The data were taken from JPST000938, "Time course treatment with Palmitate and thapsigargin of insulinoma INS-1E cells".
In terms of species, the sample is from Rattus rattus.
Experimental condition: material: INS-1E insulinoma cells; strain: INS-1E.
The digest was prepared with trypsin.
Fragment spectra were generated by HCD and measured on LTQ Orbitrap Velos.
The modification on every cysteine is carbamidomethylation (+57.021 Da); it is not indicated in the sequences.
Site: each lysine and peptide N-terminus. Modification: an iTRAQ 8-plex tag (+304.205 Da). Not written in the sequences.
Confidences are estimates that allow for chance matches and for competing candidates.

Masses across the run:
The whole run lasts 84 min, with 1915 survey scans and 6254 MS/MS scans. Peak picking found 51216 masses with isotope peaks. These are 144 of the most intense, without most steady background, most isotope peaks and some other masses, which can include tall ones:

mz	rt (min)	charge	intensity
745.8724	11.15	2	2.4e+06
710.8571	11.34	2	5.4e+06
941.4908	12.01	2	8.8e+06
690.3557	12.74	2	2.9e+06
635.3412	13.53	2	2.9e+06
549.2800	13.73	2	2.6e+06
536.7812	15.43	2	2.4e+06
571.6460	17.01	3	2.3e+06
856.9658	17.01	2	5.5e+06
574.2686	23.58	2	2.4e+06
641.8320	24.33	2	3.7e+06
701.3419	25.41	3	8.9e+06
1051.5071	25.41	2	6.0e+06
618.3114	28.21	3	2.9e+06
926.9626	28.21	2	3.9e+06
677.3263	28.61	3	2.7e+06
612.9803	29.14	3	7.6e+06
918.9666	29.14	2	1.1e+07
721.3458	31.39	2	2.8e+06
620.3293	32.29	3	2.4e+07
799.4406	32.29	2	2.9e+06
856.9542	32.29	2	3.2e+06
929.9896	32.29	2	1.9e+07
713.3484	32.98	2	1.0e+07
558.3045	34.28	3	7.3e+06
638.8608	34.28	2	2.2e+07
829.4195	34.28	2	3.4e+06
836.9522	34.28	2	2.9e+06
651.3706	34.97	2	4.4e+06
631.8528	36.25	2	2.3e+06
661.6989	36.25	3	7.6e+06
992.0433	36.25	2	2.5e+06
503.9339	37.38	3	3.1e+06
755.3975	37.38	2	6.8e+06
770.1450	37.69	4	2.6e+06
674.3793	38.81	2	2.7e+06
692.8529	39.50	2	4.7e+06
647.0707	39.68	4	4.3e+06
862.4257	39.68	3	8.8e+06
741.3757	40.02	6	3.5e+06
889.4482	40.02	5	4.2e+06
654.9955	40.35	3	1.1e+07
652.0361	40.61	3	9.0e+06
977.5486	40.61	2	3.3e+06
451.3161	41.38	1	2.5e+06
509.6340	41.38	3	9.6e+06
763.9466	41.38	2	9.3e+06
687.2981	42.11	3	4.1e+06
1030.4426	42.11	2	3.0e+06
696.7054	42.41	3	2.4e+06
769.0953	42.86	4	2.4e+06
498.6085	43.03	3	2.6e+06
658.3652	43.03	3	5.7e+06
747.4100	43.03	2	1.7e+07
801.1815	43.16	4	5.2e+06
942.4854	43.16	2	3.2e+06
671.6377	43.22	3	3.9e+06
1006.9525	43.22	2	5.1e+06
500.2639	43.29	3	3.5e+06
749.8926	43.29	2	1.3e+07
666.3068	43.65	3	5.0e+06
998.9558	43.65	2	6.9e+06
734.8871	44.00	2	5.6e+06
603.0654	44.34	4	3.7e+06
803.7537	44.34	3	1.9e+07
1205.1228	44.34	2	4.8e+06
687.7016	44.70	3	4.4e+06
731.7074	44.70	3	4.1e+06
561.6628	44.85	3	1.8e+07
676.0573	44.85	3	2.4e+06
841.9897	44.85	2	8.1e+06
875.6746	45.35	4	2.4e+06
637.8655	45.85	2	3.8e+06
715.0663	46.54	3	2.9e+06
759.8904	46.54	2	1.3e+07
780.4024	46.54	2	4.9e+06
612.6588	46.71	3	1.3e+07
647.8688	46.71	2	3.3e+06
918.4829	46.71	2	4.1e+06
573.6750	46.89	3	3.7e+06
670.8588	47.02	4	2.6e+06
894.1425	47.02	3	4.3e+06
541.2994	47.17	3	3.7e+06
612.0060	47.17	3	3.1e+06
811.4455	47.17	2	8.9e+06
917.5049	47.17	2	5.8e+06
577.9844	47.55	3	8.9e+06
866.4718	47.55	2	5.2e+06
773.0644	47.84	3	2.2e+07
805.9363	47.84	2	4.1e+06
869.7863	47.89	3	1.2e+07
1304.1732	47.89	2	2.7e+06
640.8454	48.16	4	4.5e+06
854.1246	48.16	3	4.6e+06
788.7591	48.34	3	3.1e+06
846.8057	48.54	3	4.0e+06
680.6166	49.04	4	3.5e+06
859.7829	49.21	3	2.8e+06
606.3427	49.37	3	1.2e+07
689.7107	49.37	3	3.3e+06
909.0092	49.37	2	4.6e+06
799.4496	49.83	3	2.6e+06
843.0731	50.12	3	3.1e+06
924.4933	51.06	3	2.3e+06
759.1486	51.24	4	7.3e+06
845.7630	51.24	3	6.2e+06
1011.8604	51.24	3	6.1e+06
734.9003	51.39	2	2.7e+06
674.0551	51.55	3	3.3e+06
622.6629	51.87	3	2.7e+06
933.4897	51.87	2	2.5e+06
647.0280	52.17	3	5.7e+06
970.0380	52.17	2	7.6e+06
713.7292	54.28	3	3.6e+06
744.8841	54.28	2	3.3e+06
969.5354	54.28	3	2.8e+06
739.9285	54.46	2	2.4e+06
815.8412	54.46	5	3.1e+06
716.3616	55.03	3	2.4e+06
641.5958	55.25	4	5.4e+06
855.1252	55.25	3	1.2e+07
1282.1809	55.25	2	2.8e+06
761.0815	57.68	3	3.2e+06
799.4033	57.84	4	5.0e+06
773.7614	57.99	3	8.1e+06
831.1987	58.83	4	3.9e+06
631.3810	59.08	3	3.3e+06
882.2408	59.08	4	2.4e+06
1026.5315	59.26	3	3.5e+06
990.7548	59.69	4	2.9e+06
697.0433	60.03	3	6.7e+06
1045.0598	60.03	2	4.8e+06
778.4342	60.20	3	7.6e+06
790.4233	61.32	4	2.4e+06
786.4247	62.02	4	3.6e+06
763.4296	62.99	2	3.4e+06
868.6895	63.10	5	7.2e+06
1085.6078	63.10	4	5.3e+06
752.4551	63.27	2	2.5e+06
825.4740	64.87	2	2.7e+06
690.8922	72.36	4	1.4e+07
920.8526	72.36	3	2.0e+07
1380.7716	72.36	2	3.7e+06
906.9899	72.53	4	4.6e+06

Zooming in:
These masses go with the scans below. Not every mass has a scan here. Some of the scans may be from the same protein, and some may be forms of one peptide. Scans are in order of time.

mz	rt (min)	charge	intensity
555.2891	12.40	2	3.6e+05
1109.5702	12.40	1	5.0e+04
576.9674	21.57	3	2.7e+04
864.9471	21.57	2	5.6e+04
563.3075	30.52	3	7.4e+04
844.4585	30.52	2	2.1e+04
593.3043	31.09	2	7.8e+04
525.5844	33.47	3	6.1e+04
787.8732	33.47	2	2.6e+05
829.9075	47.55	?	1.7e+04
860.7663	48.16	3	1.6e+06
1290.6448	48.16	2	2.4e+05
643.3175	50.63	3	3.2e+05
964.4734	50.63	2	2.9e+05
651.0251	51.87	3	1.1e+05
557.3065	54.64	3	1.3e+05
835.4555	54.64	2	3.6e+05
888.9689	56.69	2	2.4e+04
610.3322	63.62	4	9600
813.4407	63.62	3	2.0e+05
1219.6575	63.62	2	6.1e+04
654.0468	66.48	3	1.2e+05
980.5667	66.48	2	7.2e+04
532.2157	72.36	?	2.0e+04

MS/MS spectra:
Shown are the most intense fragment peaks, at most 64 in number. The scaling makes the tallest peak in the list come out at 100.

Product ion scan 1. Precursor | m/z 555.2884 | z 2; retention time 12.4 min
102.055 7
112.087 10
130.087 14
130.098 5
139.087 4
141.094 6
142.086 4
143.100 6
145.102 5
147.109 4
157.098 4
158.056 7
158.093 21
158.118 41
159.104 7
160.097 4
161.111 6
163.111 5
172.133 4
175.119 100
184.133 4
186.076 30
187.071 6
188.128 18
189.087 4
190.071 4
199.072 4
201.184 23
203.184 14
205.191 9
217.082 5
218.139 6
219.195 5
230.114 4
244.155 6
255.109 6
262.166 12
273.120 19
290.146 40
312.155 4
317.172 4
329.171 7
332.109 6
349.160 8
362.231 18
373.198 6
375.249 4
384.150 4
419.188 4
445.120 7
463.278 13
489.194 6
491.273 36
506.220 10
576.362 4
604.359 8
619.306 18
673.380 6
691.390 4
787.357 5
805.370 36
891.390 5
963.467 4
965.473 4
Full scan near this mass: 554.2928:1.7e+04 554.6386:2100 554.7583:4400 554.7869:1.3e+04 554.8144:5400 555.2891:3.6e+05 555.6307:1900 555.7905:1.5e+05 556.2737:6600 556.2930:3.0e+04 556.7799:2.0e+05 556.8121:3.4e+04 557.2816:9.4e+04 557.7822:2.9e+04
Ion assignments:
102.055,immonium E
112.087,immonium R-NH3
158.093,y1-NH3+
175.119,y1+
189.087,SE-CO internal
199.072,SE-H2O internal
217.082,SE internal
273.120,y2-NH3+
290.146,y2+
332.109,SED internal
362.231,b1+
419.188,y3+
463.278,a2+
489.194,y4-NH3+
491.273,b2+
506.220,y4+
576.362,a3+
604.359,b3+
619.306,y5+
673.380,b4-H2O+
691.390,b4+
Match: GELSEDR
Match probability: 99%

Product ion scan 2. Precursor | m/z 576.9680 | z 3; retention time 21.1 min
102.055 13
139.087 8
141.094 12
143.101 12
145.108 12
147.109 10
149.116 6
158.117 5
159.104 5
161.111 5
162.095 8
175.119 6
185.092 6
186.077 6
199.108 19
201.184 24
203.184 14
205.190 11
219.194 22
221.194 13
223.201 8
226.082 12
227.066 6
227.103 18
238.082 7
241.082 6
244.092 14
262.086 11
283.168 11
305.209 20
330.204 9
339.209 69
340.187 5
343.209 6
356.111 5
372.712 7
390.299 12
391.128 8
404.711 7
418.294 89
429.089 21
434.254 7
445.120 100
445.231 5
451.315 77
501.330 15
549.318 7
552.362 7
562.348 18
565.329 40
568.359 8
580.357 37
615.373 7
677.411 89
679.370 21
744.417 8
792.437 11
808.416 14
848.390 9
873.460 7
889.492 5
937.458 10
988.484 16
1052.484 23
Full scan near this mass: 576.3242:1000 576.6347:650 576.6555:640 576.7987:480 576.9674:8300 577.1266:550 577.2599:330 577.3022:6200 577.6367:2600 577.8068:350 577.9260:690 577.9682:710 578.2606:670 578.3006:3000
Ion assignments:
102.055,immonium E
199.108,PE-CO internal
226.082,NE-H2O internal
227.103,PE internal
244.092,NE internal
262.086,M[Oxidation]N internal
305.209,tag ion
330.204,y3-H2O++
339.209,y3++
390.299,a1+
391.128,M[Oxidation]NE internal
418.294,b1+
451.315,y1+
501.330,b2-CH4SO+
562.348,y2-H2O+
565.329,b2+
580.357,y2+
615.373,b3-CH4SO+
677.411,y3+
679.370,b3+
744.417,b4-CH4SO+
792.437,y4+
808.416,b4+
873.460,b5-CH4SO+
937.458,b5+
988.484,b6-CH4SO+
1052.484,b6+
Match: IM[Oxidation]NEEDPEK
Match probability: 99%

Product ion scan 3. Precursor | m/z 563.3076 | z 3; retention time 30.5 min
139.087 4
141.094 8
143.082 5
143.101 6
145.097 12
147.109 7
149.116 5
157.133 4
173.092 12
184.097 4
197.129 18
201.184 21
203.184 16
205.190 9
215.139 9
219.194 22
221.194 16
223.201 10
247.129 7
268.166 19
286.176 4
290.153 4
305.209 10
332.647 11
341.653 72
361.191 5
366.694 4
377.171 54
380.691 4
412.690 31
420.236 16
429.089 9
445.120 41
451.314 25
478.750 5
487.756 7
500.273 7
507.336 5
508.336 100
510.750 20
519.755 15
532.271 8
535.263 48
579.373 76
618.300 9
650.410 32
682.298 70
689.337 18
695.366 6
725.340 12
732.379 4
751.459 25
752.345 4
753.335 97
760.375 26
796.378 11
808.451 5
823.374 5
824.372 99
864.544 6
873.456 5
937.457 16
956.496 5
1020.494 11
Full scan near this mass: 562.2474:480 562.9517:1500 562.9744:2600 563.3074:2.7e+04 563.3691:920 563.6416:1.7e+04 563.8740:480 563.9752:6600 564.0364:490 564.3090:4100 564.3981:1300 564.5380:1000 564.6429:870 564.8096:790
Ion assignments:
143.082,AA internal
145.097,TA-CO internal
173.092,TA internal
197.129,LT-H2O internal
215.139,LT internal
268.166,ALT-H2O internal
286.176,ALT internal
305.209,tag ion
420.236,b1+
451.314,y1+
508.336,y2+
535.263,b2+
579.373,y3+
618.300,b3-CH4SO+
650.410,y4+
682.298,b3+
689.337,b4-CH4SO+
725.340,a4+
751.459,y5+
753.335,b4+
760.375,b5-CH4SO+
796.378,a5+
824.372,b5+
864.544,y6+
873.456,b6-CH4SO+
937.457,b6+
1020.494,b7-H2O+
Match: N[Deamidated]DM[Oxidation]AALTAAGK
Match probability: 99%

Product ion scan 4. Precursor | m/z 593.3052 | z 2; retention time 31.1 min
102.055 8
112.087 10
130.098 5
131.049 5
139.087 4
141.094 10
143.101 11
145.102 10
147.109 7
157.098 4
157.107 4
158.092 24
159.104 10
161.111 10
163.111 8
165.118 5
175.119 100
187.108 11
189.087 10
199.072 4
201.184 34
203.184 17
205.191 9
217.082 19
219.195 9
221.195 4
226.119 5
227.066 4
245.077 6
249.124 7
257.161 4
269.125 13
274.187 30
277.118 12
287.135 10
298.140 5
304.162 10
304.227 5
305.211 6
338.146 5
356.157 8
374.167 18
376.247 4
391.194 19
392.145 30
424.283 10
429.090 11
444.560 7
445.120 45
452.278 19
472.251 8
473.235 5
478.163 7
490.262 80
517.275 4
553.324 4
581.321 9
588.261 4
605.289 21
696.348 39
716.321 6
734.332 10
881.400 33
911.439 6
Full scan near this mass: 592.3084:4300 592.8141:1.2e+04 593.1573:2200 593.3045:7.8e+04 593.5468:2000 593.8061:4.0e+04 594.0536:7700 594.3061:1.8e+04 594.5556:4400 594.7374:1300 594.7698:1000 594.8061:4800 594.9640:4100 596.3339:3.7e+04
Ion assignments:
102.055,immonium E
112.087,immonium R-NH3
157.107,y1-H2O+
158.092,y1-NH3+
175.119,y1+
187.108,VS internal
189.087,SE-CO internal
199.072,SE-H2O internal
217.082,SE internal
227.066,ED-H2O internal
245.077,ED internal
287.135,y2-NH3+
304.162,y2+
305.211,tag ion
374.167,y3-NH3+
391.194,y3+
424.283,a1+
452.278,b1+
472.251,y4-H2O+
473.235,y4-NH3+
490.262,y4+
553.324,a2+
581.321,b2+
588.261,y5-NH3+
605.289,y5+
696.348,b3+
716.321,y6-H2O+
734.332,y6+
Match: FEDVSER
Match probability: 99%

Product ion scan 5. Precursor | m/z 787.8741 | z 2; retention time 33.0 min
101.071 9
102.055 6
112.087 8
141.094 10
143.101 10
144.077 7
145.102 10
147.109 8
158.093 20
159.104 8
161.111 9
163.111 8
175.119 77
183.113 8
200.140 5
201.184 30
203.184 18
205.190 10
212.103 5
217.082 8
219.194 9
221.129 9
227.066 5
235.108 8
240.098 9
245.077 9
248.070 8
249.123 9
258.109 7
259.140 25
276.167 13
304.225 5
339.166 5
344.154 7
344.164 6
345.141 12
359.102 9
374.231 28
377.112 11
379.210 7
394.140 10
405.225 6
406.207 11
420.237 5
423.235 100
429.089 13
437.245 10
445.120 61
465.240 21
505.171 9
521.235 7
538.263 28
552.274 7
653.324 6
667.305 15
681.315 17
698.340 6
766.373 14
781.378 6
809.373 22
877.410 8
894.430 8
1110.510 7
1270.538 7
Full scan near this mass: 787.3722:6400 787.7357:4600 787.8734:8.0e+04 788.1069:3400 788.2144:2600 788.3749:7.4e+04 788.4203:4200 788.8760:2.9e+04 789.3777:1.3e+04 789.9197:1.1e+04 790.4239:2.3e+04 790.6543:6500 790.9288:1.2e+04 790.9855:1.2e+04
Ion assignments:
101.071,immonium Q
102.055,immonium E
112.087,immonium R-NH3
158.093,y1-NH3+
175.119,y1+
217.082,SE internal
221.129,FT-CO internal
227.066,ED-H2O internal
240.098,EQ-H2O internal
245.077,ED internal
249.123,FT internal
258.109,EQ internal
259.140,y2-NH3+
276.167,y2+
345.141,SEQ internal
405.225,y3-H2O+
406.207,y3-NH3+
423.235,y3+
437.245,a1+
465.240,b1+
521.235,y4-NH3+
538.263,y4+
552.274,b2+
653.324,a3+
667.305,y5+
681.315,b3+
766.373,y6+
781.378,a4+
809.373,b4+
877.410,y7-NH3+
894.430,y7+
1110.510,y9+
Match: CSEQVEDFTR
Match probability: 99%

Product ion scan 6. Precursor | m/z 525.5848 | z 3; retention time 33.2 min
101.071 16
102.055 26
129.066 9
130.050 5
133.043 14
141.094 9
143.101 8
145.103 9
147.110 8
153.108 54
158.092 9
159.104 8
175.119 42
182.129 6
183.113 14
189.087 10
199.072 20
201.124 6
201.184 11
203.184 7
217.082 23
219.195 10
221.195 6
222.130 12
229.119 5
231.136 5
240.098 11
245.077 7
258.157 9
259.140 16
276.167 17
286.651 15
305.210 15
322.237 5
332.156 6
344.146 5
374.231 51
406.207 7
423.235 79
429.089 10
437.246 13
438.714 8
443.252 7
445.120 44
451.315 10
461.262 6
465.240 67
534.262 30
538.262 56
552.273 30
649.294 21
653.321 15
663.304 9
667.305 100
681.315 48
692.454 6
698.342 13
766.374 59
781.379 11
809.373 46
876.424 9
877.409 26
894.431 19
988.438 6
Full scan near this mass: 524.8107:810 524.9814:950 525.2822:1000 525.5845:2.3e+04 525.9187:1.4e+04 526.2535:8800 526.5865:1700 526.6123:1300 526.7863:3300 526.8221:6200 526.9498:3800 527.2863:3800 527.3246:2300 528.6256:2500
The same neutral mass as scan 5, in a different charge state and at about the same time. Shared peaks include scan 5's b4+, y1+, y2+, y3+, y4+, y5+, y6+ and y7+.
Ion assignments:
101.071,immonium Q
102.055,immonium E
133.043,immonium C(cam)
158.092,y1-NH3+
175.119,y1+
189.087,SE-CO internal
199.072,SE-H2O internal
201.124,VE-CO internal
217.082,SE internal
229.119,VE internal
245.077,ED internal
258.157,y2-H2O+
259.140,y2-NH3+
276.167,y2+
305.210,tag ion
344.146,VED internal
406.207,y3-NH3+
423.235,y3+
437.246,a1+
438.714,y7-H2O++
465.240,b1+
534.262,b2-H2O+
538.262,y4+
552.273,b2+
649.294,y5-H2O+
653.321,a3+
663.304,b3-H2O+
667.305,y5+
681.315,b3+
766.374,y6+
781.379,a4+
809.373,b4+
876.424,y7-H2O+
877.409,y7-NH3+
894.431,y7+
Match: CSEQVEDFTR
Match probability: 99%

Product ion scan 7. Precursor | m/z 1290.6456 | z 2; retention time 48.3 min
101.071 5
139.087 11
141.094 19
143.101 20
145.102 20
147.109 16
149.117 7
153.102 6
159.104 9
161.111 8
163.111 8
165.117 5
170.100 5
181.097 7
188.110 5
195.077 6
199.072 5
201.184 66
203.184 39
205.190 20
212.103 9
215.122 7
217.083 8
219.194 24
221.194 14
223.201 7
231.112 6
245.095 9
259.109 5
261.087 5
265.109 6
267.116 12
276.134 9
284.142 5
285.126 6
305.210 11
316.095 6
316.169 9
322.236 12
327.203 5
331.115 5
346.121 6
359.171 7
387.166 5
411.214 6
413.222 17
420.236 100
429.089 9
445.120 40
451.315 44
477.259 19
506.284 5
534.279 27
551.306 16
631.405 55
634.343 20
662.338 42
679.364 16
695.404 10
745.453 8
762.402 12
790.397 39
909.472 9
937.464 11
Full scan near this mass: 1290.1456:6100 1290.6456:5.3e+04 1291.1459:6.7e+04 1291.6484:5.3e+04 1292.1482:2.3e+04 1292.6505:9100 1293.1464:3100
Ion assignments:
101.071,immonium Q
305.210,tag ion
346.121,SEE internal
420.236,b1+
451.315,y1+
477.259,b2+
506.284,a3+
534.279,b3+
631.405,y3-CH4SO+
634.343,a4+
662.338,b4+
695.404,y3+
745.453,y4-CH4SO+
762.402,a5+
790.397,b5+
909.472,a6+
937.464,b6+
Match: DGGQQFSEEFQTLNPM[Oxidation]K
Match probability: 99%

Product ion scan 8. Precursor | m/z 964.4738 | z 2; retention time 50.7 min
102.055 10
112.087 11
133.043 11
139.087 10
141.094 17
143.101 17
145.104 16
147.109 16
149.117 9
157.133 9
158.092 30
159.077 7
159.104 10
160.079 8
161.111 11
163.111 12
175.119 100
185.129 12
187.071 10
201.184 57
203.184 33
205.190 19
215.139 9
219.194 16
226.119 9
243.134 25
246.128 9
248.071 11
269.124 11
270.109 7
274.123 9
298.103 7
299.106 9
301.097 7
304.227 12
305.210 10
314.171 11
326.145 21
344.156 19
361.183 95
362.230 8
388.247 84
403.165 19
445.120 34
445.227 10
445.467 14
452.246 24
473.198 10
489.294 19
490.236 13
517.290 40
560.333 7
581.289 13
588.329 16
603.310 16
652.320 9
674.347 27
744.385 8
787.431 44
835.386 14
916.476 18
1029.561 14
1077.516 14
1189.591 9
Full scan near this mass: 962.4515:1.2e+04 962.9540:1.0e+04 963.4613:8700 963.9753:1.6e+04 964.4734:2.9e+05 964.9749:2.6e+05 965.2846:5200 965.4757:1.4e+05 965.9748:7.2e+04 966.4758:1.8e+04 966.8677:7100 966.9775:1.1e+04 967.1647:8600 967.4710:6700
Ion assignments:
102.055,immonium E
112.087,immonium R-NH3
133.043,immonium C(cam)
158.092,y1-NH3+
175.119,y1+
305.210,tag ion
314.171,ELA internal
344.156,y3-NH3+
361.183,y3+
403.165,CLE internal
452.246,b1+
473.198,y4-NH3+
517.290,b2-CH4SO+
581.289,b2+
588.329,b3-CH4SO+
603.310,y5+
652.320,b3+
674.347,y6+
787.431,y7+
835.386,b5-CH4SO+
916.476,y8+
1029.561,y9+
1077.516,b7-CH4SO+
1189.591,y10+
Match: M[Oxidation]EASCLELALEGER
Match probability: 99%

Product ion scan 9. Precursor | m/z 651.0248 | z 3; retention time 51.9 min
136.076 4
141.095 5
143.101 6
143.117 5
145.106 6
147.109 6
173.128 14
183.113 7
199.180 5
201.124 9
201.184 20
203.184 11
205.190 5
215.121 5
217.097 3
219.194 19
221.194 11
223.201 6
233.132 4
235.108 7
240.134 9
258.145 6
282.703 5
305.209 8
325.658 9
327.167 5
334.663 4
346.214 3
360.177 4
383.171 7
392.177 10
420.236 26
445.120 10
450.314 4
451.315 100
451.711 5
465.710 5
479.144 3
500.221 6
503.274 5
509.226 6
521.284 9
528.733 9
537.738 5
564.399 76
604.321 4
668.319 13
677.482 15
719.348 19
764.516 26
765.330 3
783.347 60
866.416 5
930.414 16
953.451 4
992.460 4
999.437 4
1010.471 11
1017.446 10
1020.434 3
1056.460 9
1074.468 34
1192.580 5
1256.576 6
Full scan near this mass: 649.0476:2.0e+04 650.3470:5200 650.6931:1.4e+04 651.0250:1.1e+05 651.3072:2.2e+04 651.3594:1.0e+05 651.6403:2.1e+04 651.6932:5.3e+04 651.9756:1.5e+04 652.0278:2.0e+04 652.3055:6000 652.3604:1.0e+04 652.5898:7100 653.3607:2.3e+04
Ion assignments:
173.128,LS-CO internal
183.113,LS-H2O internal
201.124,LS internal
217.097,FS-H2O internal
235.108,FS internal
240.134,SGL-H2O internal
258.145,SGL internal
282.703,y2++
305.209,tag ion
420.236,b1+
451.315,y1+
503.274,b2-H2O+
521.284,b2+
564.399,y2+
604.321,b3-CH4SO+
668.319,b3+
677.482,y3+
719.348,b4-CH4SO+
764.516,y4+
765.330,b4-H2O+
783.347,b4+
866.416,b5-CH4SO+
930.414,b5+
953.451,b6-CH4SO+
999.437,b6-H2O+
1010.471,b7-CH4SO+
1017.446,b6+
1056.460,b7-H2O+
1074.468,b7+
1256.576,b9-H2O+
Match: DTM[Oxidation]DFSGLSLIK
Match probability: 99%

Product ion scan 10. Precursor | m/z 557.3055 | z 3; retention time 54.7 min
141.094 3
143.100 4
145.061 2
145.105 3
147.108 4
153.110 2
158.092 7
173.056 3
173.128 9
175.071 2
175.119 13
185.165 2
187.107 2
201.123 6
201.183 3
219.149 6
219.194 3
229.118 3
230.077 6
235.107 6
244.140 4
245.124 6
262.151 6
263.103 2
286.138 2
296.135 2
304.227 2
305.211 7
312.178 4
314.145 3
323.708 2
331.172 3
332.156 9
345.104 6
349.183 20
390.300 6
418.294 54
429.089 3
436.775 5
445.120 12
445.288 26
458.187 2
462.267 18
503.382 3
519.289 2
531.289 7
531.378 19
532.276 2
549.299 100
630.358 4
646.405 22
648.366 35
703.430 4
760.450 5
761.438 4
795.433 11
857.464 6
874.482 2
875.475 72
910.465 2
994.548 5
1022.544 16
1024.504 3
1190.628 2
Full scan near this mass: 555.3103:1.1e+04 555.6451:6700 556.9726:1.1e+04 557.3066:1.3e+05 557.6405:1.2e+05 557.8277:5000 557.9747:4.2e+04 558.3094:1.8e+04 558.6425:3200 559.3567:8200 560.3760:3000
Ion assignments:
145.061,DG-CO internal
158.092,y1-NH3+
173.056,DG internal
173.128,SL-CO internal
175.071,SS internal
175.119,y1+
187.107,VS internal
201.123,SL internal
229.118,LD internal
230.077,DGG internal
235.107,DF-CO internal
244.140,y2-H2O+
245.124,y2-NH3+
262.151,y2+
263.103,DF internal
286.138,LDG internal
305.211,tag ion
331.172,y3-H2O+
332.156,y3-NH3+
345.104,DGGD internal
349.183,y3+
390.300,a1+
418.294,b1+
462.267,y4+
503.382,a2+
531.289,y5-H2O+
531.378,b2+
532.276,y5-NH3+
549.299,y5+
630.358,y6-H2O+
646.405,b3+
648.366,y6+
703.430,b4+
760.450,b5+
795.433,y7+
857.464,b6-H2O+
875.475,b6+
910.465,y8+
994.548,a7+
1022.544,b7+
1024.504,y10+
1190.628,b9-H2O+
Match: LLDGGDFVSLSSR
Match probability: 99%

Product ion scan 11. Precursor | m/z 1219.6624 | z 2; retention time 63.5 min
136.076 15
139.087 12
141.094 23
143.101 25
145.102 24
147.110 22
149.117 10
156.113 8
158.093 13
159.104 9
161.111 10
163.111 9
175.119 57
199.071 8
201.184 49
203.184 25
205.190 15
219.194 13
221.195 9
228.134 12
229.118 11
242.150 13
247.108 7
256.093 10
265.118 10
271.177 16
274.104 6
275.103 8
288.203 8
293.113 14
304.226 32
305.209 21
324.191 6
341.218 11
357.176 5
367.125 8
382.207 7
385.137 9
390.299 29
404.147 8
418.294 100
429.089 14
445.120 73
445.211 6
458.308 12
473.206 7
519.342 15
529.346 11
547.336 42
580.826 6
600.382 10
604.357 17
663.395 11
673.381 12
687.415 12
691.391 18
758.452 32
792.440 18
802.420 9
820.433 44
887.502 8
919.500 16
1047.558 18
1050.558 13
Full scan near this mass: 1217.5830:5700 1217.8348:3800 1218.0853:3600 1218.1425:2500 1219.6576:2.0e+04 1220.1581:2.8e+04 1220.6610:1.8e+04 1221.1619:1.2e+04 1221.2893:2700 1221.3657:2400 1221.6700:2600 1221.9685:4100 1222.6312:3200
Ion assignments:
136.076,immonium Y
158.093,y1-NH3+
175.119,y1+
228.134,VQ internal
229.118,EV internal
242.150,QL internal
256.093,EGS-H2O internal
265.118,EY-CO internal
271.177,y2-NH3+
274.104,EGS internal
275.103,EY-H2O internal
288.203,y2+
293.113,EY internal
305.209,tag ion
341.218,VQL internal
357.176,EVQ internal
390.299,a1+
418.294,b1+
458.308,y4+
519.342,a2+
529.346,y5+
547.336,b2+
600.382,y6+
604.357,b3+
663.395,a4+
673.381,b4-H2O+
687.415,y7+
691.391,b4+
758.452,y8+
792.440,a5+
802.420,b5-H2O+
820.433,b5+
887.502,y9+
919.500,b6+
1047.558,b7+
1050.558,y10+
Match: LEGSEVQLVEYEASAAGLIR
Match probability: 99%

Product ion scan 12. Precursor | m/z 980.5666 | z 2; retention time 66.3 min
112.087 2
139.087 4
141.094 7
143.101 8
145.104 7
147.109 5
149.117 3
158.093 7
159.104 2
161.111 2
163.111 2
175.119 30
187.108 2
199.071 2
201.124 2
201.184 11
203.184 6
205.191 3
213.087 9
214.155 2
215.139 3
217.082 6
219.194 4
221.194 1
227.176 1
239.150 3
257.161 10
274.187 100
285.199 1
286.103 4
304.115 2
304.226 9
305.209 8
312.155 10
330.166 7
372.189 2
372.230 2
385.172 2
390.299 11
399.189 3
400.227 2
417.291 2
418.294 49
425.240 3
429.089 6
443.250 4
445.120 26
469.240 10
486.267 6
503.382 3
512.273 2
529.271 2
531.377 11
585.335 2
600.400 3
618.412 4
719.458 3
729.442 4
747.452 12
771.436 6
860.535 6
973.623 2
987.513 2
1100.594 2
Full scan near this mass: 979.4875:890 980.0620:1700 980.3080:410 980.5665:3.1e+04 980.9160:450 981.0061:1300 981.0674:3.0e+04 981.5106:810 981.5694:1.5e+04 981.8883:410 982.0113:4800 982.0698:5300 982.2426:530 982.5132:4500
Ion assignments:
112.087,immonium R-NH3
158.093,y1-NH3+
175.119,y1+
187.108,SV internal
199.071,SE-H2O internal
201.124,IS internal
213.087,PD internal
217.082,SE internal
227.176,IL internal
257.161,y2-NH3+
274.187,y2+
286.103,SES-H2O internal
304.115,SES internal
305.209,tag ion
312.155,VPD internal
330.166,ISE internal
372.189,y3-NH3+
390.299,a1+
418.294,b1+
443.250,ISEI internal
469.240,y4-NH3+
486.267,y4+
503.382,a2+
531.377,b2+
585.335,y5+
600.400,b3-H2O+
618.412,b3+
719.458,a4+
729.442,b4-H2O+
747.452,b4+
771.436,y7+
860.535,b5+
973.623,b6+
987.513,y9+
1100.594,y10+
Match: LISEILSESVVPDVR
Match probability: 99%

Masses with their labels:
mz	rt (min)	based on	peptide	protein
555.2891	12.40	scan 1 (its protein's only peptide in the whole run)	GELSEDR	Upf2 (rests on one peptide)
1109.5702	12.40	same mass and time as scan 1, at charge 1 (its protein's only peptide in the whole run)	GELSEDR	Upf2 (rests on one peptide)
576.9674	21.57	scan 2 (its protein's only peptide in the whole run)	IM[Oxidation]NEEDPEK	Ccdc47 (rests on one peptide)
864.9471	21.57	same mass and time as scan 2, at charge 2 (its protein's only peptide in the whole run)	IM[Oxidation]NEEDPEK	Ccdc47 (rests on one peptide)
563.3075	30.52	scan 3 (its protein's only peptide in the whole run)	N[Deamidated]DM[Oxidation]AALTAAGK	Atp5f1c (rests on one peptide)
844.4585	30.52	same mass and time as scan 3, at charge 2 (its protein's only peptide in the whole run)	N[Deamidated]DM[Oxidation]AALTAAGK	Atp5f1c (rests on one peptide)
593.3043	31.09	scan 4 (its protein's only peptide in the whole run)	FEDVSER	Gss (rests on one peptide)
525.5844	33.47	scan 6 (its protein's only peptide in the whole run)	CSEQVEDFTR	Cmc1 (rests on one peptide)
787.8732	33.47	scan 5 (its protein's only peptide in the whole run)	CSEQVEDFTR	Cmc1 (rests on one peptide)
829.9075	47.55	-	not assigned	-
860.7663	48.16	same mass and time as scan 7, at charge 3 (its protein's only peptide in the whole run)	DGGQQFSEEFQTLNPM[Oxidation]K	Gstz1 (rests on one peptide)
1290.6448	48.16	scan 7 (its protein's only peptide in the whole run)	DGGQQFSEEFQTLNPM[Oxidation]K	Gstz1 (rests on one peptide)
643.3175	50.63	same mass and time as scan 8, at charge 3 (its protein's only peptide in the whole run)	M[Oxidation]EASCLELALEGER	Gpsm1 (rests on one peptide)
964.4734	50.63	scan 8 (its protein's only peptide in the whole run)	M[Oxidation]EASCLELALEGER	Gpsm1 (rests on one peptide)
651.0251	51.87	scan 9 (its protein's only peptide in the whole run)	DTM[Oxidation]DFSGLSLIK	Hip1r (rests on one peptide)
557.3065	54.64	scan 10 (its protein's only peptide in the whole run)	LLDGGDFVSLSSR	Eeig1 (rests on one peptide)
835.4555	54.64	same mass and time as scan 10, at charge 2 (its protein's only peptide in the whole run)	LLDGGDFVSLSSR	Eeig1 (rests on one peptide)
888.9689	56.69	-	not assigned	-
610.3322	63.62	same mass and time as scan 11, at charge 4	LEGSEVQLVEYEASAAGLIR	Dpp3
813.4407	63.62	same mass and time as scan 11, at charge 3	LEGSEVQLVEYEASAAGLIR	Dpp3
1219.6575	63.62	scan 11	LEGSEVQLVEYEASAAGLIR	Dpp3
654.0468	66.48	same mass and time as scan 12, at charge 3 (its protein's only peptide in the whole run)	LISEILSESVVPDVR	Smarce1 (rests on one peptide)
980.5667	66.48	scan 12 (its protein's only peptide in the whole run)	LISEILSESVVPDVR	Smarce1 (rests on one peptide)
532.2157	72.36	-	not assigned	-